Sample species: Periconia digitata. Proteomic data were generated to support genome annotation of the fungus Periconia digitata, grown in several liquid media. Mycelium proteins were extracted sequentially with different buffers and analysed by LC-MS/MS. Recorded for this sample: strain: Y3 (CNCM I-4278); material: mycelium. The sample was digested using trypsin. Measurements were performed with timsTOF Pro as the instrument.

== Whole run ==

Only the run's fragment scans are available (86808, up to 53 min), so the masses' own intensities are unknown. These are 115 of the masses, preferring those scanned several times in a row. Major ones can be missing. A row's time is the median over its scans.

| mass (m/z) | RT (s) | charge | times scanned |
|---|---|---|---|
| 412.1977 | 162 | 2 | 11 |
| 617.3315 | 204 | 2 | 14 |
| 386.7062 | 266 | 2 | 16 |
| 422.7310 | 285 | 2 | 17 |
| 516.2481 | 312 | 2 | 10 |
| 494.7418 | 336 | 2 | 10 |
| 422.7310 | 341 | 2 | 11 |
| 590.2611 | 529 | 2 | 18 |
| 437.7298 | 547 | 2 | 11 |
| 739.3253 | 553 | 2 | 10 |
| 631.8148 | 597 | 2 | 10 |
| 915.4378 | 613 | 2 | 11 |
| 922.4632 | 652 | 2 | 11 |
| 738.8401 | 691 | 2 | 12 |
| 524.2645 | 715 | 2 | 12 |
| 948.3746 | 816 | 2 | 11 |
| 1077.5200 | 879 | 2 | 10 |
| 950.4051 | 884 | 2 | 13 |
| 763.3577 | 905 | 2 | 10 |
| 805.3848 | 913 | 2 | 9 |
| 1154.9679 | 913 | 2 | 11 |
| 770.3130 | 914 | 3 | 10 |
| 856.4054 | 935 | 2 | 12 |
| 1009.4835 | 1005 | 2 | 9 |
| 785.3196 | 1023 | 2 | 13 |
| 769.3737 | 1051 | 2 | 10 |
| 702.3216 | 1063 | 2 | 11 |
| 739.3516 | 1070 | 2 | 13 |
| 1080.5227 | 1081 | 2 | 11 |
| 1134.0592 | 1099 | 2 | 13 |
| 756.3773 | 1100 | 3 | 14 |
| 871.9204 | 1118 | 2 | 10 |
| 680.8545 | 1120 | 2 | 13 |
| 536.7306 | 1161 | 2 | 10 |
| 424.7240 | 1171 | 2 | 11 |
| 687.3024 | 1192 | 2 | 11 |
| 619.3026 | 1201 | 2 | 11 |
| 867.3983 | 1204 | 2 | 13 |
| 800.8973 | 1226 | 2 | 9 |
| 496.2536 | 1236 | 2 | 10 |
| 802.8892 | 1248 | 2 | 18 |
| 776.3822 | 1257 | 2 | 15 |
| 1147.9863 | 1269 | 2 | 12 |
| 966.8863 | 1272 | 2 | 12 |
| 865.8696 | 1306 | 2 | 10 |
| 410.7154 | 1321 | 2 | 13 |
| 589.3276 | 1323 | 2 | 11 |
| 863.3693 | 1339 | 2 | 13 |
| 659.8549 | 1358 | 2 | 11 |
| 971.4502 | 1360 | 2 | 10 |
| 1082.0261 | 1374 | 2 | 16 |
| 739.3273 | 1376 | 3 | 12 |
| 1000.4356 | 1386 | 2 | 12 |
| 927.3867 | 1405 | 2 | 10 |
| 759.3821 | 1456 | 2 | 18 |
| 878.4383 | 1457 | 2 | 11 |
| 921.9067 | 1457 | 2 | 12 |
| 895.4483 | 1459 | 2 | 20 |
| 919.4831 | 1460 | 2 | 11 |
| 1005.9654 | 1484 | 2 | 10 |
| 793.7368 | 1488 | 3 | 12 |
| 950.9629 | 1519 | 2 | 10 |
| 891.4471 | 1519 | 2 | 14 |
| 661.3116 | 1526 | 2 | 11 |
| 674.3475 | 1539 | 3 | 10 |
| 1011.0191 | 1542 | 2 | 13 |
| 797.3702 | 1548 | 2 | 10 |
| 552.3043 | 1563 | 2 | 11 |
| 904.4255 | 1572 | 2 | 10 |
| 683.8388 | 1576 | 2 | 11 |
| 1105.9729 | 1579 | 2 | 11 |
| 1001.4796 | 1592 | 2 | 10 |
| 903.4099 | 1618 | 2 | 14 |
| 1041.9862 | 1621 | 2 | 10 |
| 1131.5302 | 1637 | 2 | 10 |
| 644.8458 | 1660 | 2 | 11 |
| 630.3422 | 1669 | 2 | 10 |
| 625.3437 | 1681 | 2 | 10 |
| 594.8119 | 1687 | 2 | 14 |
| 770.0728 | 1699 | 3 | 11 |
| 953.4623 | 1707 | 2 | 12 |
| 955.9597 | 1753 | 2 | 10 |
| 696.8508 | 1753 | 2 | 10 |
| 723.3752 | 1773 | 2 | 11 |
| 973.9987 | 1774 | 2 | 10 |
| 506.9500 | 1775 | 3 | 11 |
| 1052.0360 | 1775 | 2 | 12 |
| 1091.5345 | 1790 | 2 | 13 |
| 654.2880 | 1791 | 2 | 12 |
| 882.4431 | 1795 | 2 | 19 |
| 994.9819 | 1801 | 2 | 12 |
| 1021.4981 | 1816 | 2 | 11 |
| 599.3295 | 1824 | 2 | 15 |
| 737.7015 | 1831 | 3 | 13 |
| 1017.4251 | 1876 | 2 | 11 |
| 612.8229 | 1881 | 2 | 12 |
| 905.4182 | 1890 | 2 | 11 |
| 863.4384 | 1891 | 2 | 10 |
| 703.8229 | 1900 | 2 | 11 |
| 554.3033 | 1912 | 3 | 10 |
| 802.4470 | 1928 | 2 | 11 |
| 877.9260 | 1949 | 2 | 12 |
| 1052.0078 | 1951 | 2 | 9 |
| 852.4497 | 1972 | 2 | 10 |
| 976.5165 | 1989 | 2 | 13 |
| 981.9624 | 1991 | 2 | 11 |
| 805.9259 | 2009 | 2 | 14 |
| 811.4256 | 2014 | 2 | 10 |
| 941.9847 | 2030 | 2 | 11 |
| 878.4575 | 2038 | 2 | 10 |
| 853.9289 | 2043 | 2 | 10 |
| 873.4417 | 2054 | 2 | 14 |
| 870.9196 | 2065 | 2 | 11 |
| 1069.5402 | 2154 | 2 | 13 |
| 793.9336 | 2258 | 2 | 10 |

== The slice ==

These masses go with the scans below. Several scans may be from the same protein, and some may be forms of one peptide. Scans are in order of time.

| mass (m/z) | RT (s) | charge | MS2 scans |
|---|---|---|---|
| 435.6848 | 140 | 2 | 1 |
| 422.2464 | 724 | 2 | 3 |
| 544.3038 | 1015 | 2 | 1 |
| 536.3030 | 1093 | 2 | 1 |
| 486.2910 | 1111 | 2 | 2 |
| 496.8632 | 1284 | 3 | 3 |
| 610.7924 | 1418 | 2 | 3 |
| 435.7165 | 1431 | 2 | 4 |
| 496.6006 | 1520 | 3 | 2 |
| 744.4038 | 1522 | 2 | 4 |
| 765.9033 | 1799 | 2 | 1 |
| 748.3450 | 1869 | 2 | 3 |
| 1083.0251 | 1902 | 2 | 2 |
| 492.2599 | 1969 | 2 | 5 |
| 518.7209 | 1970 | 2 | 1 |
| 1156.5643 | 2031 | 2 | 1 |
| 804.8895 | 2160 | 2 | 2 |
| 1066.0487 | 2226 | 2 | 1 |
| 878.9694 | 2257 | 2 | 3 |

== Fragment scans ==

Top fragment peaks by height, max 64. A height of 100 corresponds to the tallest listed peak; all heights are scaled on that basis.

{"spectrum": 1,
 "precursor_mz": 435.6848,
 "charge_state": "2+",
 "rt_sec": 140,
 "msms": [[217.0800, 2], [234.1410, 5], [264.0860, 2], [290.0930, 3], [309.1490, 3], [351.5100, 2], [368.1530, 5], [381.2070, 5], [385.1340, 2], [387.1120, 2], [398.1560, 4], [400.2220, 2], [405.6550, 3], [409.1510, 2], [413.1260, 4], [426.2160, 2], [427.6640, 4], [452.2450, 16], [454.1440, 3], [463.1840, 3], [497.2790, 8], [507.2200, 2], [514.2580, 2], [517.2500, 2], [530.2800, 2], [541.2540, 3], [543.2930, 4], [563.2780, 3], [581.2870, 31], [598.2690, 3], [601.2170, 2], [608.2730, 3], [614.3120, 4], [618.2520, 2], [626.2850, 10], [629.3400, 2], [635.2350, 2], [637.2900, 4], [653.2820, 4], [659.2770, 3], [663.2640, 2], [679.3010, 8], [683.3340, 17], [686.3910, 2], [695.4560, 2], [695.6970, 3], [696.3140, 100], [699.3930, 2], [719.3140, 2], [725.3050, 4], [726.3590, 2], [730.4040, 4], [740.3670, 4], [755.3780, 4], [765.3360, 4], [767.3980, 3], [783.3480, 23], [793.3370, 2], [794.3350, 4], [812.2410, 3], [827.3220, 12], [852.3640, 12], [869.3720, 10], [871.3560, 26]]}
Best hit: SSDEAFSK (0.90)
From: non-chaperonin molecular chaperone ATPase (PDIGIT_LOCUS2044, A0A9W4U319)
Marked peaks: 234.1410 [y2], 290.0930 [b3], 381.2070 [y3], 452.2450 [y4], 563.2780 [y5-H2O], 581.2870 [y5], 679.3010 [y6-NH3], 696.3140 [y6], 765.3360 [y7-H2O], 783.3480 [y7]

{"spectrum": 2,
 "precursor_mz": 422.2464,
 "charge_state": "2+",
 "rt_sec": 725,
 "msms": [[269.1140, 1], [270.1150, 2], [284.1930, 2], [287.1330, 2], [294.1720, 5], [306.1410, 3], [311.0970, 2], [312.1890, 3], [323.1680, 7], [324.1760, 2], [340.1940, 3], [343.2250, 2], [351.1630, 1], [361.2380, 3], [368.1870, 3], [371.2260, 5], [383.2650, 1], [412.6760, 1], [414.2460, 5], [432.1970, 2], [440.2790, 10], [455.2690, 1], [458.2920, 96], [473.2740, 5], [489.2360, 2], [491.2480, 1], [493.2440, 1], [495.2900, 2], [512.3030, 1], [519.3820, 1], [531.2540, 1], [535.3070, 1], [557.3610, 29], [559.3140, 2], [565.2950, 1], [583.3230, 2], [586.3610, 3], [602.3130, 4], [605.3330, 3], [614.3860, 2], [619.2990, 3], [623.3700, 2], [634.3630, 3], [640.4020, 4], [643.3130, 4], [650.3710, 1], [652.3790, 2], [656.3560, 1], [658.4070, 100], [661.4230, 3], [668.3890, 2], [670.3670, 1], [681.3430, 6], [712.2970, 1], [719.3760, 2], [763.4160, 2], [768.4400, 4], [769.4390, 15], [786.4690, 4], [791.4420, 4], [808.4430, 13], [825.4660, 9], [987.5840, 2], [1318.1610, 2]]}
Best hit: GQTVPTIK (0.99)
From: non-chaperonin molecular chaperone ATPase (PDIGIT_LOCUS2044, A0A9W4U319)
Marked peaks: 287.1330 [b3], 312.1890 [int PTI], 343.2250 [y3-H2O], 361.2380 [y3], 368.1870 [b4-H2O], 440.2790 [y4-H2O], 458.2920 [y4], 557.3610 [y5], 640.4020 [y6-H2O], 658.4070 [y6], 769.4390 [y7-NH3], 786.4690 [y7]

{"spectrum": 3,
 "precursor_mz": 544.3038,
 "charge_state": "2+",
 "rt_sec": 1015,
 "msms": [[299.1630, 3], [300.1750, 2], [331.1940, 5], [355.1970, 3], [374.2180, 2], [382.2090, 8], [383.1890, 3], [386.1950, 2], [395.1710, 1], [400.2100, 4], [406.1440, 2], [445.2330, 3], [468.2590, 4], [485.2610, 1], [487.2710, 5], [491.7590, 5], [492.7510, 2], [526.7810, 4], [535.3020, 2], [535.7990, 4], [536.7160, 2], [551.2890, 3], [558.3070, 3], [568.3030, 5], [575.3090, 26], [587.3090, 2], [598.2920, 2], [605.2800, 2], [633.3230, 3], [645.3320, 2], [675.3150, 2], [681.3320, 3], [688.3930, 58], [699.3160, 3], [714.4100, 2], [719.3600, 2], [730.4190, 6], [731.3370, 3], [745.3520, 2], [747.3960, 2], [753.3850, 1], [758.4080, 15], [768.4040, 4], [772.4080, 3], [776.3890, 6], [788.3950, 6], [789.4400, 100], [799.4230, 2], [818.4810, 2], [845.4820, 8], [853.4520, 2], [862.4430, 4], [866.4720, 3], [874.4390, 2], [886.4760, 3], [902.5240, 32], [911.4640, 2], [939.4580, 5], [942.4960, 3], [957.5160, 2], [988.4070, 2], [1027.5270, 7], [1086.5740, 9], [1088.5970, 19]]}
Best hit: ANITISNAVGK (0.70) / something unlisted (0.30)
From: non-chaperonin molecular chaperone ATPase (PDIGIT_LOCUS2044, A0A9W4U319), if the peptide is right
Marked peaks: 382.2090 [b4-H2O], 383.1890 [b4-NH3], 535.3020 [parent-H2O 2+], 535.7990 [parent-NH3 2+], 575.3090 [y6], 688.3930 [y7], 768.4040 [b8-NH3], 772.4080 [y8-NH3], 789.4400 [y8], 866.4720 [b9-H2O], 902.5240 [y9]

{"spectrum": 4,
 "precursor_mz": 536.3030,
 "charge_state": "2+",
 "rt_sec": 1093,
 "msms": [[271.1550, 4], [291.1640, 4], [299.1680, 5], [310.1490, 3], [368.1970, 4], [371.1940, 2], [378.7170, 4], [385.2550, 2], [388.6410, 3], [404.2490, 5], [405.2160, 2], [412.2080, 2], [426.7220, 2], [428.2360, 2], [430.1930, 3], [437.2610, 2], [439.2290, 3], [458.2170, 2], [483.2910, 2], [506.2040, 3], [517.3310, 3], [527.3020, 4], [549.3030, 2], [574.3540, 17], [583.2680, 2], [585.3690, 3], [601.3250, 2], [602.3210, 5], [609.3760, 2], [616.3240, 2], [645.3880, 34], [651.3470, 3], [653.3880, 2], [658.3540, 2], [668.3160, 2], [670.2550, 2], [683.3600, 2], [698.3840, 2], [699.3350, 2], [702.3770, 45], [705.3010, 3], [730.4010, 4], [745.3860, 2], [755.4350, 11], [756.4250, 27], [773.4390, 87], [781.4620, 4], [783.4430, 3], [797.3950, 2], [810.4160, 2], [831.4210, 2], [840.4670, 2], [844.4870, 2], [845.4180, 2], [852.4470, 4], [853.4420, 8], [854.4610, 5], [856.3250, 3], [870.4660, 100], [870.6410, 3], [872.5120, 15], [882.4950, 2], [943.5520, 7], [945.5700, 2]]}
Best hit: GAAVQAGILSGK (0.99)
From: non-chaperonin molecular chaperone ATPase (PDIGIT_LOCUS2044, A0A9W4U319)
Marked peaks: 291.1640 [y3], 299.1680 [b4], 378.7170 [y8-NH3 2+], 404.2490 [y4], 517.3310 [y5], 527.3020 [parent-H2O 2+], 574.3540 [y6], 645.3880 [y7], 651.3470 [b8-NH3], 755.4350 [y8-H2O], 756.4250 [y8-NH3], 773.4390 [y8], 781.4620 [b9], 872.5120 [y9], 943.5520 [y10]

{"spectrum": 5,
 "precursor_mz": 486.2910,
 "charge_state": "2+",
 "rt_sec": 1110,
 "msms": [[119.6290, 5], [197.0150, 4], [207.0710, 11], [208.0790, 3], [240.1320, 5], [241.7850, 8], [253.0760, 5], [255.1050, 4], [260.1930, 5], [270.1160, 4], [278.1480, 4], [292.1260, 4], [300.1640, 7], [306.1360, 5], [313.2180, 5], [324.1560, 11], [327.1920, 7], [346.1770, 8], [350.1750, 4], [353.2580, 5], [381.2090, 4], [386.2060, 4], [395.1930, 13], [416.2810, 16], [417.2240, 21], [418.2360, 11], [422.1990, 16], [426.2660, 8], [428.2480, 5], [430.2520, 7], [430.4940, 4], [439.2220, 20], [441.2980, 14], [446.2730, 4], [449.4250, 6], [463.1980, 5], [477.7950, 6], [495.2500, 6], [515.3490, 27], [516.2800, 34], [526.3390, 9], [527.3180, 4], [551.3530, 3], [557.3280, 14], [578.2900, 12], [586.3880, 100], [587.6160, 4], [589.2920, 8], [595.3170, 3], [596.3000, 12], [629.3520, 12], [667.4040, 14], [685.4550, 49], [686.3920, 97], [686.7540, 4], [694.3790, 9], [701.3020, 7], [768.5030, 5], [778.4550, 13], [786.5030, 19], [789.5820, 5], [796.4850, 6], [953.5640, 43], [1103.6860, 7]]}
Best hit: no confident match

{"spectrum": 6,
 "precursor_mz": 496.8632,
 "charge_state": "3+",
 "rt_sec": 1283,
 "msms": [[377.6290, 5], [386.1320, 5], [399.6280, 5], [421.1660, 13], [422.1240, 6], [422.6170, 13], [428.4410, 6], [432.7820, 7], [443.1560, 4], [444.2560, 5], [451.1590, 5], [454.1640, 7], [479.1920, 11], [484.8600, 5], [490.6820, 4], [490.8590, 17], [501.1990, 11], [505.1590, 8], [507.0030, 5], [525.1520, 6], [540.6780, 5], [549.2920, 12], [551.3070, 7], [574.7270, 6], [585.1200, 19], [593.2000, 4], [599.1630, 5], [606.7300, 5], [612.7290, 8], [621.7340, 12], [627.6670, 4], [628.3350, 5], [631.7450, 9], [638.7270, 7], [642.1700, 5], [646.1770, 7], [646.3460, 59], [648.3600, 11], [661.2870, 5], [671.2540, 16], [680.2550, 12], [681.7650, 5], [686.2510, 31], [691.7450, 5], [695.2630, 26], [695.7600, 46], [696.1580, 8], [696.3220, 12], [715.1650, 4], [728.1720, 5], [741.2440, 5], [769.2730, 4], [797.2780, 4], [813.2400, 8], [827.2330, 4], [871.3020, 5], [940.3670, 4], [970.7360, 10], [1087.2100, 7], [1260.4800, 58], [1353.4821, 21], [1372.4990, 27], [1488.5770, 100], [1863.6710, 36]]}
Best hit: VEEMVSDPSSSLR with an iron(III) ion in place of three protons (+52.911 Da); the site is not settled (0.40) / something unlisted (0.60)
From: non-chaperonin molecular chaperone ATPase (PDIGIT_LOCUS2044, A0A9W4U319), if the peptide is right
Marked peaks: 444.2560 [y4-H2O], 451.1590 [y8 2+], 490.8590 [parent-H2O 3+], 549.2920 [y5], 621.7340 [y11-H2O 2+], 628.3350 [y6-H2O], 646.3460 [y6], 686.2510 [y12-H2O 2+], 695.2630 [y12 2+], 1260.4800 [y11], 1372.4990 [y12-NH3], 1488.5770 [parent]

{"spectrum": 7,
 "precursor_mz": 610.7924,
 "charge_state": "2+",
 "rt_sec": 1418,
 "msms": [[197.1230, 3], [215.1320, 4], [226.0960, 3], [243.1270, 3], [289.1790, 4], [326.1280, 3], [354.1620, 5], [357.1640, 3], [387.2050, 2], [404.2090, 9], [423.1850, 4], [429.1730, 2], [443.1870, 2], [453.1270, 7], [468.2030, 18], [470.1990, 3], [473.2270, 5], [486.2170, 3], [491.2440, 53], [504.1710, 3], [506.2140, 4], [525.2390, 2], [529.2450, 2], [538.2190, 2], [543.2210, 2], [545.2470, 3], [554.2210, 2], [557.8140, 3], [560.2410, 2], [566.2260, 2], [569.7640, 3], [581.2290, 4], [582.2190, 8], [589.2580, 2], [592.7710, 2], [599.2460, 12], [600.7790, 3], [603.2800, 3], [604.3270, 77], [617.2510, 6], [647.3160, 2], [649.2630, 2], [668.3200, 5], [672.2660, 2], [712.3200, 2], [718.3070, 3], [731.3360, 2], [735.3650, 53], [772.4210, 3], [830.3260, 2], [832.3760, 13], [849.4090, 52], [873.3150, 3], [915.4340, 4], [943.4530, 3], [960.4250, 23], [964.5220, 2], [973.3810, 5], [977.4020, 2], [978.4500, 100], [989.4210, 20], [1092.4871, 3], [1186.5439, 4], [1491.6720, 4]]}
Best hit: EIENMISDAAK (0.99)
From: non-chaperonin molecular chaperone ATPase (PDIGIT_LOCUS2044, A0A9W4U319)
Marked peaks: 354.1620 [b3-H2O], 404.2090 [y4], 468.2030 [b4-H2O], 486.2170 [b4], 491.2440 [y5], 589.2580 [a5], 599.2460 [b5-H2O], 604.3270 [y6], 617.2510 [b5], 735.3650 [y7], 832.3760 [y8-NH3], 849.4090 [y8], 978.4500 [y9]

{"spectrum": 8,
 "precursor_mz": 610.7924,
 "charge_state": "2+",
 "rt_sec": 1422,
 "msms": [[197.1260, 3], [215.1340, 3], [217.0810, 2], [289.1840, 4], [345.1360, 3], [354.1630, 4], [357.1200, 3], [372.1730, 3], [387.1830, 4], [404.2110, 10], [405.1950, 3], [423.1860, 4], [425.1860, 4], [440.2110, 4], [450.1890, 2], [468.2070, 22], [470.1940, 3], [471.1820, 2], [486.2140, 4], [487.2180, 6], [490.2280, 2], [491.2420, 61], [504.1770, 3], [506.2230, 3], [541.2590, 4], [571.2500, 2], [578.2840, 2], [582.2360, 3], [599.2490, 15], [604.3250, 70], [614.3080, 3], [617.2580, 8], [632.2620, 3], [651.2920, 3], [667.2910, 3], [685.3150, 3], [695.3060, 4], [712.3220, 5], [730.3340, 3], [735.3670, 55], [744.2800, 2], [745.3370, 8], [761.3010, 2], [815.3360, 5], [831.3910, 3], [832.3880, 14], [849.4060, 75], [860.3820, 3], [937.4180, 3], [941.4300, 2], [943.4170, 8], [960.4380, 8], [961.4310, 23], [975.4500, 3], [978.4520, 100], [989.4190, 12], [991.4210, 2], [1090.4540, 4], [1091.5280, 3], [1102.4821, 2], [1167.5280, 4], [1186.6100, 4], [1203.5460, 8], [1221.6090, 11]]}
The same precursor as scan 7 and at about the same time. Shared peaks include scan 7's b4, b5, y4, y5, y6, y7, y8 and y9.
Best hit: EIENMISDAAK (0.99)
From: non-chaperonin molecular chaperone ATPase (PDIGIT_LOCUS2044, A0A9W4U319)
Marked peaks: 215.1340 [a2], 289.1840 [y3], 345.1360 [int SDAA], 354.1630 [b3-H2O], 372.1730 [b3], 387.1830 [y4-NH3], 404.2110 [y4], 468.2070 [b4-H2O], 486.2140 [b4], 491.2420 [y5], 599.2490 [b5-H2O], 604.3250 [y6], 617.2580 [b5], 712.3220 [b6-H2O], 730.3340 [b6], 735.3670 [y7], 831.3910 [y8-H2O], 832.3880 [y8-NH3], 849.4060 [y8], 960.4380 [y9-H2O], 961.4310 [y9-NH3], 978.4520 [y9], 1091.5280 [y10]

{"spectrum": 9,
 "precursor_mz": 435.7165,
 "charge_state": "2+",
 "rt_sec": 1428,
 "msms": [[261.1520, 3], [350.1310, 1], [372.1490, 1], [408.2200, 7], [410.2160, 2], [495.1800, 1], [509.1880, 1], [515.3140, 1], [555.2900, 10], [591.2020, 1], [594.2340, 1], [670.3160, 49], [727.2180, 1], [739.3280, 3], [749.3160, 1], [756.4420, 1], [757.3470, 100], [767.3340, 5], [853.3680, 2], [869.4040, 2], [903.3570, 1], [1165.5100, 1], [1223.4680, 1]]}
Best hit: LSDFFGGK (0.99)
From: non-chaperonin molecular chaperone ATPase (PDIGIT_LOCUS2044, A0A9W4U319)
Marked peaks: 261.1520 [y3], 350.1310 [int SDF], 408.2200 [y4], 555.2900 [y5], 670.3160 [y6], 757.3470 [y7]

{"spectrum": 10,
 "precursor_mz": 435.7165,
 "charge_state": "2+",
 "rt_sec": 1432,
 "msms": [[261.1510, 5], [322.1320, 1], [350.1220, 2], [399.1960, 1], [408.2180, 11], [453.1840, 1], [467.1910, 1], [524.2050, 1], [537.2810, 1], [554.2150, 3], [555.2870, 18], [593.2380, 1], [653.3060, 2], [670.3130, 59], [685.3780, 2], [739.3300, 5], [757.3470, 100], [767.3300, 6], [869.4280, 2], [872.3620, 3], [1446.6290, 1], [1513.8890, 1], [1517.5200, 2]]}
The same precursor as scan 9 and at about the same time. Recurring here: that scan's y3, y4, y5, y6 and y7.
Best hit: LSDFFGGK (0.99)
From: non-chaperonin molecular chaperone ATPase (PDIGIT_LOCUS2044, A0A9W4U319)
Marked peaks: 261.1510 [y3], 408.2180 [y4], 467.1910 [int DFFG], 555.2870 [y5], 670.3130 [y6], 739.3300 [y7-H2O], 757.3470 [y7]

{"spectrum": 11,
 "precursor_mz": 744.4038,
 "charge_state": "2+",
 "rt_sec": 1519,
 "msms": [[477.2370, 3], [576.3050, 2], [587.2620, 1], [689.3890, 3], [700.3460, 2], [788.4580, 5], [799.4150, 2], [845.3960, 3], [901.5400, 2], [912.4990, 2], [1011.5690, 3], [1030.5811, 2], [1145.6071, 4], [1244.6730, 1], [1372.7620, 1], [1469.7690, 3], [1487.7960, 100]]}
Best hit: DKVDEIVLVGGSTR (0.99)
From: non-chaperonin molecular chaperone ATPase (PDIGIT_LOCUS2044, A0A9W4U319)
Marked peaks: 477.2370 [y5], 576.3050 [y6], 587.2620 [b5], 689.3890 [y7], 700.3460 [b6], 788.4580 [y8], 799.4150 [b7], 901.5400 [y9], 912.4990 [b8], 1011.5690 [b9], 1030.5811 [y10], 1145.6071 [y11], 1244.6730 [y12], 1372.7620 [y13], 1487.7960 [parent]

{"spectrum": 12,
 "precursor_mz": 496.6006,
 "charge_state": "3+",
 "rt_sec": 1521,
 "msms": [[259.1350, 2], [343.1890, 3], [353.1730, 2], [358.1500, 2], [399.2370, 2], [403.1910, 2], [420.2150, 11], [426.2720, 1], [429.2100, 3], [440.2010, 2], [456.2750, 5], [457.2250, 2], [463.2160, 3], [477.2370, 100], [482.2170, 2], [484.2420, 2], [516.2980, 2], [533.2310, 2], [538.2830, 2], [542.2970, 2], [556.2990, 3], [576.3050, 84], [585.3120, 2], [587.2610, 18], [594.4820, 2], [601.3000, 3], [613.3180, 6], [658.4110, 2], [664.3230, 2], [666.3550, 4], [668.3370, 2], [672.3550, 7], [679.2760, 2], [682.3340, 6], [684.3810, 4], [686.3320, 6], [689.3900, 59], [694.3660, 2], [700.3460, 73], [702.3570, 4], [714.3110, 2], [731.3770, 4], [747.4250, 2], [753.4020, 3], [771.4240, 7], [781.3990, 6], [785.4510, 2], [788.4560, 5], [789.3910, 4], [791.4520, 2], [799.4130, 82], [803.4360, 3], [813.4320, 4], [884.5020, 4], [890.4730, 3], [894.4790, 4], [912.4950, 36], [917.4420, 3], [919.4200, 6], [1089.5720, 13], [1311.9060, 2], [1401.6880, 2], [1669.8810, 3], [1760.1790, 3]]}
The same neutral mass as scan 11, in a different charge state and at about the same time. Recurring here: that scan's b5, b6, b7, b8, y5, y6, y7 and y8.
Best hit: DKVDEIVLVGGSTR (0.90)
From: non-chaperonin molecular chaperone ATPase (PDIGIT_LOCUS2044, A0A9W4U319)
Marked peaks: 259.1350 [y2-NH3], 403.1910 [y4-NH3], 420.2150 [y4], 457.2250 [int VDEI], 477.2370 [y5], 576.3050 [y6], 587.2610 [b5], 672.3550 [y7-NH3], 682.3340 [b6-H2O], 689.3900 [y7], 700.3460 [b6], 771.4240 [y8-NH3], 781.3990 [b7-H2O], 788.4560 [y8], 799.4130 [b7], 884.5020 [a8], 894.4790 [b8-H2O], 912.4950 [b8]

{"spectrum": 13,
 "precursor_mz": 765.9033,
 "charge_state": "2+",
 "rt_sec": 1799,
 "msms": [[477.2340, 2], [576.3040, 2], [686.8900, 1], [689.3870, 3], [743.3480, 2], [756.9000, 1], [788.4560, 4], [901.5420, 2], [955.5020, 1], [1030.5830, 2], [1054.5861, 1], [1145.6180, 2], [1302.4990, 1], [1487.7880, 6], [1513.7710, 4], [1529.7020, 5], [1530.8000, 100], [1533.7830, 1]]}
Against scan 11, this peptide measures about 43.00 Da heavier. Shared peaks include scan 11's y5, y6, y7, y8, y9, y10 and y11. Shifted by that mass: that scan's b6 to 743.3480, b8 to 955.5020, b9 to 1054.5861.
Best hit: [+43.0058]-DKVDEIVLVGGSTR (0.85) / something unlisted (0.15)
From: non-chaperonin molecular chaperone ATPase (PDIGIT_LOCUS2044, A0A9W4U319)
Marked peaks: 477.2340 [y5], 576.3040 [y6], 686.8900 [y13 2+], 689.3870 [y7], 743.3480 [b6], 756.9000 [parent-H2O 2+], 788.4560 [y8], 901.5420 [y9], 955.5020 [b8], 1030.5830 [y10], 1054.5861 [b9], 1145.6180 [y11], 1530.8000 [parent]

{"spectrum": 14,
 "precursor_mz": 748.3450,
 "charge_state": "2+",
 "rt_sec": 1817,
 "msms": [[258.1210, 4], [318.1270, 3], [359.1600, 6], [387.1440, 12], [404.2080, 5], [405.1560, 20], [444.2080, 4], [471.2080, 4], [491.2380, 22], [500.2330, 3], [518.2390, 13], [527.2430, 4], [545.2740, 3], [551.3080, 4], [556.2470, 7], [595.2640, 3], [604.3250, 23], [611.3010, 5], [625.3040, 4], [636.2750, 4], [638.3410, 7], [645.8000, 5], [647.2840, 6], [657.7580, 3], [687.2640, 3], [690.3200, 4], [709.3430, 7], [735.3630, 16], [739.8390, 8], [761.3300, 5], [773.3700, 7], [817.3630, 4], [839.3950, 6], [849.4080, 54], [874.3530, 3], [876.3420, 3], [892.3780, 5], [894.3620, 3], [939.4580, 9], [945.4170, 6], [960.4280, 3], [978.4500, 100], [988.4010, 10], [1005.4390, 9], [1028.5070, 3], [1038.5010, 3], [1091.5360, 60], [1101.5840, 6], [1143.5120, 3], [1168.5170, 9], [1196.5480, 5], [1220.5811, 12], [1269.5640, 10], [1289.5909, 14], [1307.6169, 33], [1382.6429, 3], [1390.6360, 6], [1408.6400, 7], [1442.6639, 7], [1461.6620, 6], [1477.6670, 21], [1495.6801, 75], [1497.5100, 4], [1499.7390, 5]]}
Compared with scan 7, this peptide measures about 275.11 Da heavier. The peaks in common include that scan's y4, y5, y6, y7, y8 and y9. Moved by the same mass: that scan's b4 to 761.3300 (b7 here).
Best hit: STSEIENMISDAAK (0.99)
From: non-chaperonin molecular chaperone ATPase (PDIGIT_LOCUS2044, A0A9W4U319)
Marked peaks: 318.1270 [int TSE], 387.1440 [b4-H2O], 404.2080 [y4], 405.1560 [b4], 491.2380 [y5], 500.2330 [b5-H2O], 518.2390 [b5], 604.3250 [y6], 645.8000 [y12-NH3 2+], 647.2840 [b6], 735.3630 [y7], 739.8390 [parent-NH3 2+], 761.3300 [b7], 849.4080 [y8], 874.3530 [b8-H2O], 892.3780 [b8], 960.4280 [y9-H2O], 978.4500 [y9], 1005.4390 [b9], 1091.5360 [y10], 1220.5811 [y11], 1289.5909 [y12-H2O], 1307.6169 [y12], 1390.6360 [y13-H2O], 1408.6400 [y13], 1495.6801 [parent]

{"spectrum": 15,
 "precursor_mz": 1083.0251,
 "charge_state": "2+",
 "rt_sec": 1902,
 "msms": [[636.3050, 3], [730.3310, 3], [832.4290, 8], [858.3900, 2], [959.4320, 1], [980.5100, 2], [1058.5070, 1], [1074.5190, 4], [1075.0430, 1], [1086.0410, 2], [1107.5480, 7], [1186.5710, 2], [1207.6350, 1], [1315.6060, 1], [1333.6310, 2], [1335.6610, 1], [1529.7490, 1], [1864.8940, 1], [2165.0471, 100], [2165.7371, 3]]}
Best hit: TTVADNQQTVQFPVFQGER (0.90)
From: non-chaperonin molecular chaperone ATPase (PDIGIT_LOCUS2044, A0A9W4U319)
Marked peaks: 636.3050 [y5], 730.3310 [b7], 832.4290 [y7], 858.3900 [b8], 959.4320 [b9], 1058.5070 [b10], 1074.5190 [parent-NH3 2+], 1107.5480 [y9], 1186.5710 [b11], 1315.6060 [b12-H2O], 1333.6310 [b12], 1529.7490 [b14], 2165.0471 [parent]

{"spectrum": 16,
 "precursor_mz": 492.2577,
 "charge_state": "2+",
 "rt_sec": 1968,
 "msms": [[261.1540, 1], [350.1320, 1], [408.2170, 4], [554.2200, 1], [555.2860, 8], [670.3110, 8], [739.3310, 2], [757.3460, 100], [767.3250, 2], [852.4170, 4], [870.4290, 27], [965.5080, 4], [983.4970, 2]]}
Compared with scan 9, this peptide measures about 113.08 Da heavier. Shared peaks include that scan's y3, y4, y5, y6 and y7.
Best hit: LLSDFFGGK (0.99)
From: non-chaperonin molecular chaperone ATPase (PDIGIT_LOCUS2044, A0A9W4U319)
Marked peaks: 261.1540 [y3], 350.1320 [int SDF], 408.2170 [y4], 555.2860 [y5], 670.3110 [y6], 739.3310 [y7-H2O], 757.3460 [y7], 852.4170 [y8-H2O], 870.4290 [y8]

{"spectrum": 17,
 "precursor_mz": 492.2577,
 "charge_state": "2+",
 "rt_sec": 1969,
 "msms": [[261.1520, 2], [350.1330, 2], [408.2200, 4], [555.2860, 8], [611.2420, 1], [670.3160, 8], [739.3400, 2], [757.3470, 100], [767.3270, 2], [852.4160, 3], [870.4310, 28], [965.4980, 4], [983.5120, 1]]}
Same precursor as scan 16 and at about the same time. The peaks in common include scan 16's y3, y4, y5, y6, y7 and y8.
Best hit: LLSDFFGGK (0.99)
From: non-chaperonin molecular chaperone ATPase (PDIGIT_LOCUS2044, A0A9W4U319)
Marked peaks: 261.1520 [y3], 350.1330 [int SDF], 408.2200 [y4], 555.2860 [y5], 670.3160 [y6], 739.3400 [y7-H2O], 757.3470 [y7], 852.4160 [y8-H2O], 870.4310 [y8], 983.5120 [parent]

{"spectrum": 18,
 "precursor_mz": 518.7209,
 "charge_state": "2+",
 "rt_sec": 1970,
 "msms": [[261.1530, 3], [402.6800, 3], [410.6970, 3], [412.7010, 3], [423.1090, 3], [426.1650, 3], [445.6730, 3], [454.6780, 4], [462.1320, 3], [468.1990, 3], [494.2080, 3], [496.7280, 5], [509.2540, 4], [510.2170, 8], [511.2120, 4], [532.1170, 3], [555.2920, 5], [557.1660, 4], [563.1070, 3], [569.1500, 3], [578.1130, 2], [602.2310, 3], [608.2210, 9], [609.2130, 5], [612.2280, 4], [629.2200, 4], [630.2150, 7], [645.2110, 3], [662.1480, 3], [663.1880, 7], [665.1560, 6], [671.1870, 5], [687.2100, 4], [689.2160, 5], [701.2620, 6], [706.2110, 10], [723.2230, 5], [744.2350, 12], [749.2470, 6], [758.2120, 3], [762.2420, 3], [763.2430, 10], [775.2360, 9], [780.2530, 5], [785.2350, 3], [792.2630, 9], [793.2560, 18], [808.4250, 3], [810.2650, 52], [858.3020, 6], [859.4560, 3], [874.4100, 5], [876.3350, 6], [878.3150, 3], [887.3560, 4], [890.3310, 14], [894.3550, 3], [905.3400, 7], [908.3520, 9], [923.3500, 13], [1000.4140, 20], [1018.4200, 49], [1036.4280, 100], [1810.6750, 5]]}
Against scan 16, this peptide measures about 52.93 Da heavier. The peaks in common include scan 16's y3 and y5. Moved by the same mass: scan 16's y6 to 723.2230, y7 to 810.2650, y8 to 923.3500.
Best hit: LLSDFFGGK plus an iron(III) ion in place of three protons (+52.911 Da), site not determined (0.90)
From: non-chaperonin molecular chaperone ATPase (PDIGIT_LOCUS2044, A0A9W4U319)
Marked peaks: 261.1530 [y3], 555.2920 [y5], 629.2200 [b5], 706.2110 [y6-NH3], 723.2230 [y6], 792.2630 [y7-H2O], 810.2650 [y7], 890.3310 [b8], 905.3400 [y8-H2O], 923.3500 [y8], 1036.4280 [parent]

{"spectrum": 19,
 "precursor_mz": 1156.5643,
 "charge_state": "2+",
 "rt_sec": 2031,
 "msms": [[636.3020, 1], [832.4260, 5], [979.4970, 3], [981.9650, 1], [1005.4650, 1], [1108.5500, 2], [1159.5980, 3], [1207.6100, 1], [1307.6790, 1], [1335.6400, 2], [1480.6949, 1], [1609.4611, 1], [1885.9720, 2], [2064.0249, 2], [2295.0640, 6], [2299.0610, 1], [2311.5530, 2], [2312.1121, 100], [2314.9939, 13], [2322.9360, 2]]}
Against scan 15, the neutral mass is about 147.08 Da heavier. The peaks in common include that scan's y5 and y7. Moved by the same mass: scan 15's b8 to 1005.4650 (b9 here), b12 to 1480.6949 (b13 here).
Best hit: FTTVADNQQTVQFPVFQGER (0.90)
From: non-chaperonin molecular chaperone ATPase (PDIGIT_LOCUS2044, A0A9W4U319)
Marked peaks: 636.3020 [y5], 832.4260 [y7], 979.4970 [y8], 1005.4650 [b9], 1307.6790 [y11], 1480.6949 [b13], 2064.0249 [y18], 2312.1121 [parent]

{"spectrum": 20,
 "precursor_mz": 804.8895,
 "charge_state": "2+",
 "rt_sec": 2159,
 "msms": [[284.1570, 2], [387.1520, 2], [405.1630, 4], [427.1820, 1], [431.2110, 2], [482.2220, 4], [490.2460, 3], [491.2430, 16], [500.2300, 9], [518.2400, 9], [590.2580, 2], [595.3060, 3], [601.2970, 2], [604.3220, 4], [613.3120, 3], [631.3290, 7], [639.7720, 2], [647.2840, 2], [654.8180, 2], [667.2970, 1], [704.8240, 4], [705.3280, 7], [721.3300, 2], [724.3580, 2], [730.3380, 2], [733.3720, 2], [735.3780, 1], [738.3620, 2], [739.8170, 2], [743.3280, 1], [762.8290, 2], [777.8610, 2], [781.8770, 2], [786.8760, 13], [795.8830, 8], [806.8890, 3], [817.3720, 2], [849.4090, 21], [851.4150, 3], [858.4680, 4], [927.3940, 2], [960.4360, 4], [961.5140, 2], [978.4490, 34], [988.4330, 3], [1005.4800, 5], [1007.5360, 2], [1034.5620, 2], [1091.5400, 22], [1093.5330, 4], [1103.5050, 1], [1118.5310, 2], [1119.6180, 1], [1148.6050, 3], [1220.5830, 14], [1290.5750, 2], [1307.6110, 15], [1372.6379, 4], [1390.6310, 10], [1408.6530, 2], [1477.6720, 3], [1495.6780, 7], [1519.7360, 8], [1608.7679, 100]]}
Relative to scan 14, this peptide measures about 113.09 Da heavier. Shared peaks include that scan's y6, y7, y8, y9, y10, y11, y12 and y13. Shifted by that mass: that scan's b4 to 518.2400 (b5 here), b5 to 631.3290 (b6 here), b9 to 1118.5310 (b10 here).
Best hit: LSTSEIENMISDAAK (0.99)
From: non-chaperonin molecular chaperone ATPase (PDIGIT_LOCUS2044, A0A9W4U319)
Marked peaks: 284.1570 [b3-H2O], 431.2110 [int TSEI], 490.2460 [a5], 491.2430 [y5], 500.2300 [b5-H2O], 518.2400 [b5], 604.3220 [y6], 613.3120 [b6-H2O], 631.3290 [b6], 704.8240 [y13 2+], 705.3280 [y13 2+ isotope], 735.3780 [y7], 795.8830 [parent-H2O 2+], 849.4090 [y8], 960.4360 [y9-H2O], 978.4490 [y9], 988.4330 [b9-NH3], 1091.5400 [y10], 1118.5310 [b10], 1220.5830 [y11], 1290.5750 [y12-NH3], 1307.6110 [y12], 1390.6310 [y13-H2O], 1408.6530 [y13], 1477.6720 [y14-H2O], 1495.6780 [y14], 1608.7679 [parent]

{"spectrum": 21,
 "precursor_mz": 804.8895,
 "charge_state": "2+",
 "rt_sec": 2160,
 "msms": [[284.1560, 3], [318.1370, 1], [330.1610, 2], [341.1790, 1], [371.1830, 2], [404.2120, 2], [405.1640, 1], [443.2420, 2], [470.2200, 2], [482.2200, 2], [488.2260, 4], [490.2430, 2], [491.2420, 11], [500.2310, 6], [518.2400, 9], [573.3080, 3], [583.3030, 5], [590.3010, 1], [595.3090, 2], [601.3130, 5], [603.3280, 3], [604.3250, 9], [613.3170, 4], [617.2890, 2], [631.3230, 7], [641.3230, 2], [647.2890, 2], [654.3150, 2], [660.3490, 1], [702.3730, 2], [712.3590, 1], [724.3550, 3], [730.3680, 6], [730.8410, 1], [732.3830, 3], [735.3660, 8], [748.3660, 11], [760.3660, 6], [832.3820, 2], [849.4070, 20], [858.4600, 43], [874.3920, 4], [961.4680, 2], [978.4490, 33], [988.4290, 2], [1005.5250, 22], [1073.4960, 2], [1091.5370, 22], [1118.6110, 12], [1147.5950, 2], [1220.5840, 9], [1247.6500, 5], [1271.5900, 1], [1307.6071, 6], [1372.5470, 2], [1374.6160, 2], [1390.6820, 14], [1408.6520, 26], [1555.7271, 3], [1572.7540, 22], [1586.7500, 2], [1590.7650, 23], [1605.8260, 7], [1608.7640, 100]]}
Same precursor as scan 20 and at about the same time. Shared peaks include that scan's y6, y7, y8, y9, y10, y11, y12 and y13.
Best hit: LSTSEIENMISDAAK (0.99)
From: non-chaperonin molecular chaperone ATPase (PDIGIT_LOCUS2044, A0A9W4U319)
Marked peaks: 284.1560 [b3-H2O], 330.1610 [int SEI], 404.2120 [y4], 491.2420 [y5], 500.2310 [b5-H2O], 518.2400 [b5], 603.3280 [a6], 604.3250 [y6], 613.3170 [b6-H2O], 631.3230 [b6], 735.3660 [y7], 760.3660 [b7], 832.3820 [y8-NH3], 849.4070 [y8], 978.4490 [y9], 988.4290 [b9-NH3], 1091.5370 [y10], 1220.5840 [y11], 1307.6071 [y12], 1408.6520 [y13], 1608.7640 [parent]

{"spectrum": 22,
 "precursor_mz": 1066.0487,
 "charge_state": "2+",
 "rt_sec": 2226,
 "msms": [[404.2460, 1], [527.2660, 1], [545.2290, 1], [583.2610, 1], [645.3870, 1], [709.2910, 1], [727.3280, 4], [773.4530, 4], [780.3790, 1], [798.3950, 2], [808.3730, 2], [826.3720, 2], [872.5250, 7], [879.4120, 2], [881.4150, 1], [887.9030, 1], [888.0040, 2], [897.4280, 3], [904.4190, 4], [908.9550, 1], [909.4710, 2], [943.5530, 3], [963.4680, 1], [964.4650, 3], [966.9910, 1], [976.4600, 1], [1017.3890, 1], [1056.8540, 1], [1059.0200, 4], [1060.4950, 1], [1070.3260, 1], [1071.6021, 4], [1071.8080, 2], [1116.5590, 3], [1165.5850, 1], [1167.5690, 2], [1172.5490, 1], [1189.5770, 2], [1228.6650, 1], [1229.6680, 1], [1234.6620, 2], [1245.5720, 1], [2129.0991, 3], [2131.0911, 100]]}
Compared with scan 4, this peptide measures about 1059.49 Da heavier. Recurring here: scan 4's y4, y7, y8, y9 and y10.
Best hit: SINPDEAVAYGAAVQAGILSGK (0.90)
From: non-chaperonin molecular chaperone ATPase (PDIGIT_LOCUS2044, A0A9W4U319)
Marked peaks: 404.2460 [y4], 645.3870 [y7], 727.3280 [b7], 773.4530 [y8], 808.3730 [b8-H2O], 872.5250 [y9], 879.4120 [b9-H2O], 897.4280 [b9], 943.5530 [y10], 1060.4950 [b10], 1071.6021 [y12], 1234.6620 [y13], 2131.0911 [parent]

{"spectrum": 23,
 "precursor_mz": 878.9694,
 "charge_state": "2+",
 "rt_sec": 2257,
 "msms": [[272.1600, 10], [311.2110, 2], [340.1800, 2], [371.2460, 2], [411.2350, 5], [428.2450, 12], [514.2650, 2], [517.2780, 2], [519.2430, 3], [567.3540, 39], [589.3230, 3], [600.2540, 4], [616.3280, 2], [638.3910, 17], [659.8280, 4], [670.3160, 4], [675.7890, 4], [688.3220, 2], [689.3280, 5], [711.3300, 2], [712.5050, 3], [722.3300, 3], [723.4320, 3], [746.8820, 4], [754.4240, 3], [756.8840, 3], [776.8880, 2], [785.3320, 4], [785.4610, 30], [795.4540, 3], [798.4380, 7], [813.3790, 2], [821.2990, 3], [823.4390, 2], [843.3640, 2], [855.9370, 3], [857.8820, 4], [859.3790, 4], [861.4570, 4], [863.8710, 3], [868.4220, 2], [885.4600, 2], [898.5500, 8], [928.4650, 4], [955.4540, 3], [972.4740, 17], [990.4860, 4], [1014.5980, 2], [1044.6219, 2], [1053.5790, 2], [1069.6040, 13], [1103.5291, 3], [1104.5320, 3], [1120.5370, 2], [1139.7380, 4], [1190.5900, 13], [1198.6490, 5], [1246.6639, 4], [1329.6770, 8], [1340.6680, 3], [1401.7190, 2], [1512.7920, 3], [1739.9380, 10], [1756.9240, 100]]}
Best hit: SLGVAMEGNIFAPVVPR (0.99)
From: non-chaperonin molecular chaperone ATPase (PDIGIT_LOCUS2044, A0A9W4U319)
Marked peaks: 428.2450 [b5], 567.3540 [y5], 638.3910 [y6], 670.3160 [b7-H2O], 688.3220 [b7], 785.4610 [y7], 859.3790 [b9], 898.5500 [y8], 955.4540 [b10-NH3], 972.4740 [b10], 1069.6040 [y10], 1190.5900 [b12], 1198.6490 [y11], 1329.6770 [y12], 1756.9240 [parent]

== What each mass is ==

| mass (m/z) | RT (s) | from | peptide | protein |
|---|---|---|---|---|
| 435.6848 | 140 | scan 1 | SSDEAFSK | non-chaperonin molecular chaperone ATPase (A0A9W4U319) |
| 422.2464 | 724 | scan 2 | GQTVPTIK | non-chaperonin molecular chaperone ATPase (A0A9W4U319) |
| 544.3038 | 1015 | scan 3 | ANITISNAVGK (uncertain) | non-chaperonin molecular chaperone ATPase (A0A9W4U319), if the peptide is right |
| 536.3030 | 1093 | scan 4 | GAAVQAGILSGK | non-chaperonin molecular chaperone ATPase (A0A9W4U319) |
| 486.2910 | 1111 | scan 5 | unknown | - |
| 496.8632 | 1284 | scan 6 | VEEMVSDPSSSLR plus an iron(III) ion in place of three protons (+52.911 Da), site not determined (only a guess) | non-chaperonin molecular chaperone ATPase (A0A9W4U319), if the peptide is right |
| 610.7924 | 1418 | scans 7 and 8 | EIENMISDAAK | non-chaperonin molecular chaperone ATPase (A0A9W4U319) |
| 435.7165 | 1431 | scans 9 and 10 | LSDFFGGK | non-chaperonin molecular chaperone ATPase (A0A9W4U319) |
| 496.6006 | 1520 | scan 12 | DKVDEIVLVGGSTR | non-chaperonin molecular chaperone ATPase (A0A9W4U319) |
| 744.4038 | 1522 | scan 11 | DKVDEIVLVGGSTR | non-chaperonin molecular chaperone ATPase (A0A9W4U319) |
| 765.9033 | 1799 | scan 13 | [+43.0058]-DKVDEIVLVGGSTR | non-chaperonin molecular chaperone ATPase (A0A9W4U319) |
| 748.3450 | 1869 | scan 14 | STSEIENMISDAAK | non-chaperonin molecular chaperone ATPase (A0A9W4U319) |
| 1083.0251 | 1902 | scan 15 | TTVADNQQTVQFPVFQGER | non-chaperonin molecular chaperone ATPase (A0A9W4U319) |
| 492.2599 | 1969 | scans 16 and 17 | LLSDFFGGK | non-chaperonin molecular chaperone ATPase (A0A9W4U319) |
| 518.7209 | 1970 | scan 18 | LLSDFFGGK, carrying an iron(III) ion in place of three protons (+52.911 Da) at an undetermined site | non-chaperonin molecular chaperone ATPase (A0A9W4U319) |
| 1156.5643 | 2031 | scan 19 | FTTVADNQQTVQFPVFQGER | non-chaperonin molecular chaperone ATPase (A0A9W4U319) |
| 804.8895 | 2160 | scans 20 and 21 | LSTSEIENMISDAAK | non-chaperonin molecular chaperone ATPase (A0A9W4U319) |
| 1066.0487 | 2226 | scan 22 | SINPDEAVAYGAAVQAGILSGK | non-chaperonin molecular chaperone ATPase (A0A9W4U319) |
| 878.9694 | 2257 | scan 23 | SLGVAMEGNIFAPVVPR | non-chaperonin molecular chaperone ATPase (A0A9W4U319) |

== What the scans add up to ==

- Scans 1, 2, 4, 7, 8, 9, 10, 11, 12, 13, 14, 15, 16, 17, 18, 19, 20, 21, 22 and 23: 13 peptides of non-chaperonin molecular chaperone ATPase (PDIGIT_LOCUS2044, A0A9W4U319). These scans cover residues 333-346, 353-361, 366-387, 405-429, 433-452, 515-529 and 532-539 of its 614 residues. Scans 3 and 6 may belong here too.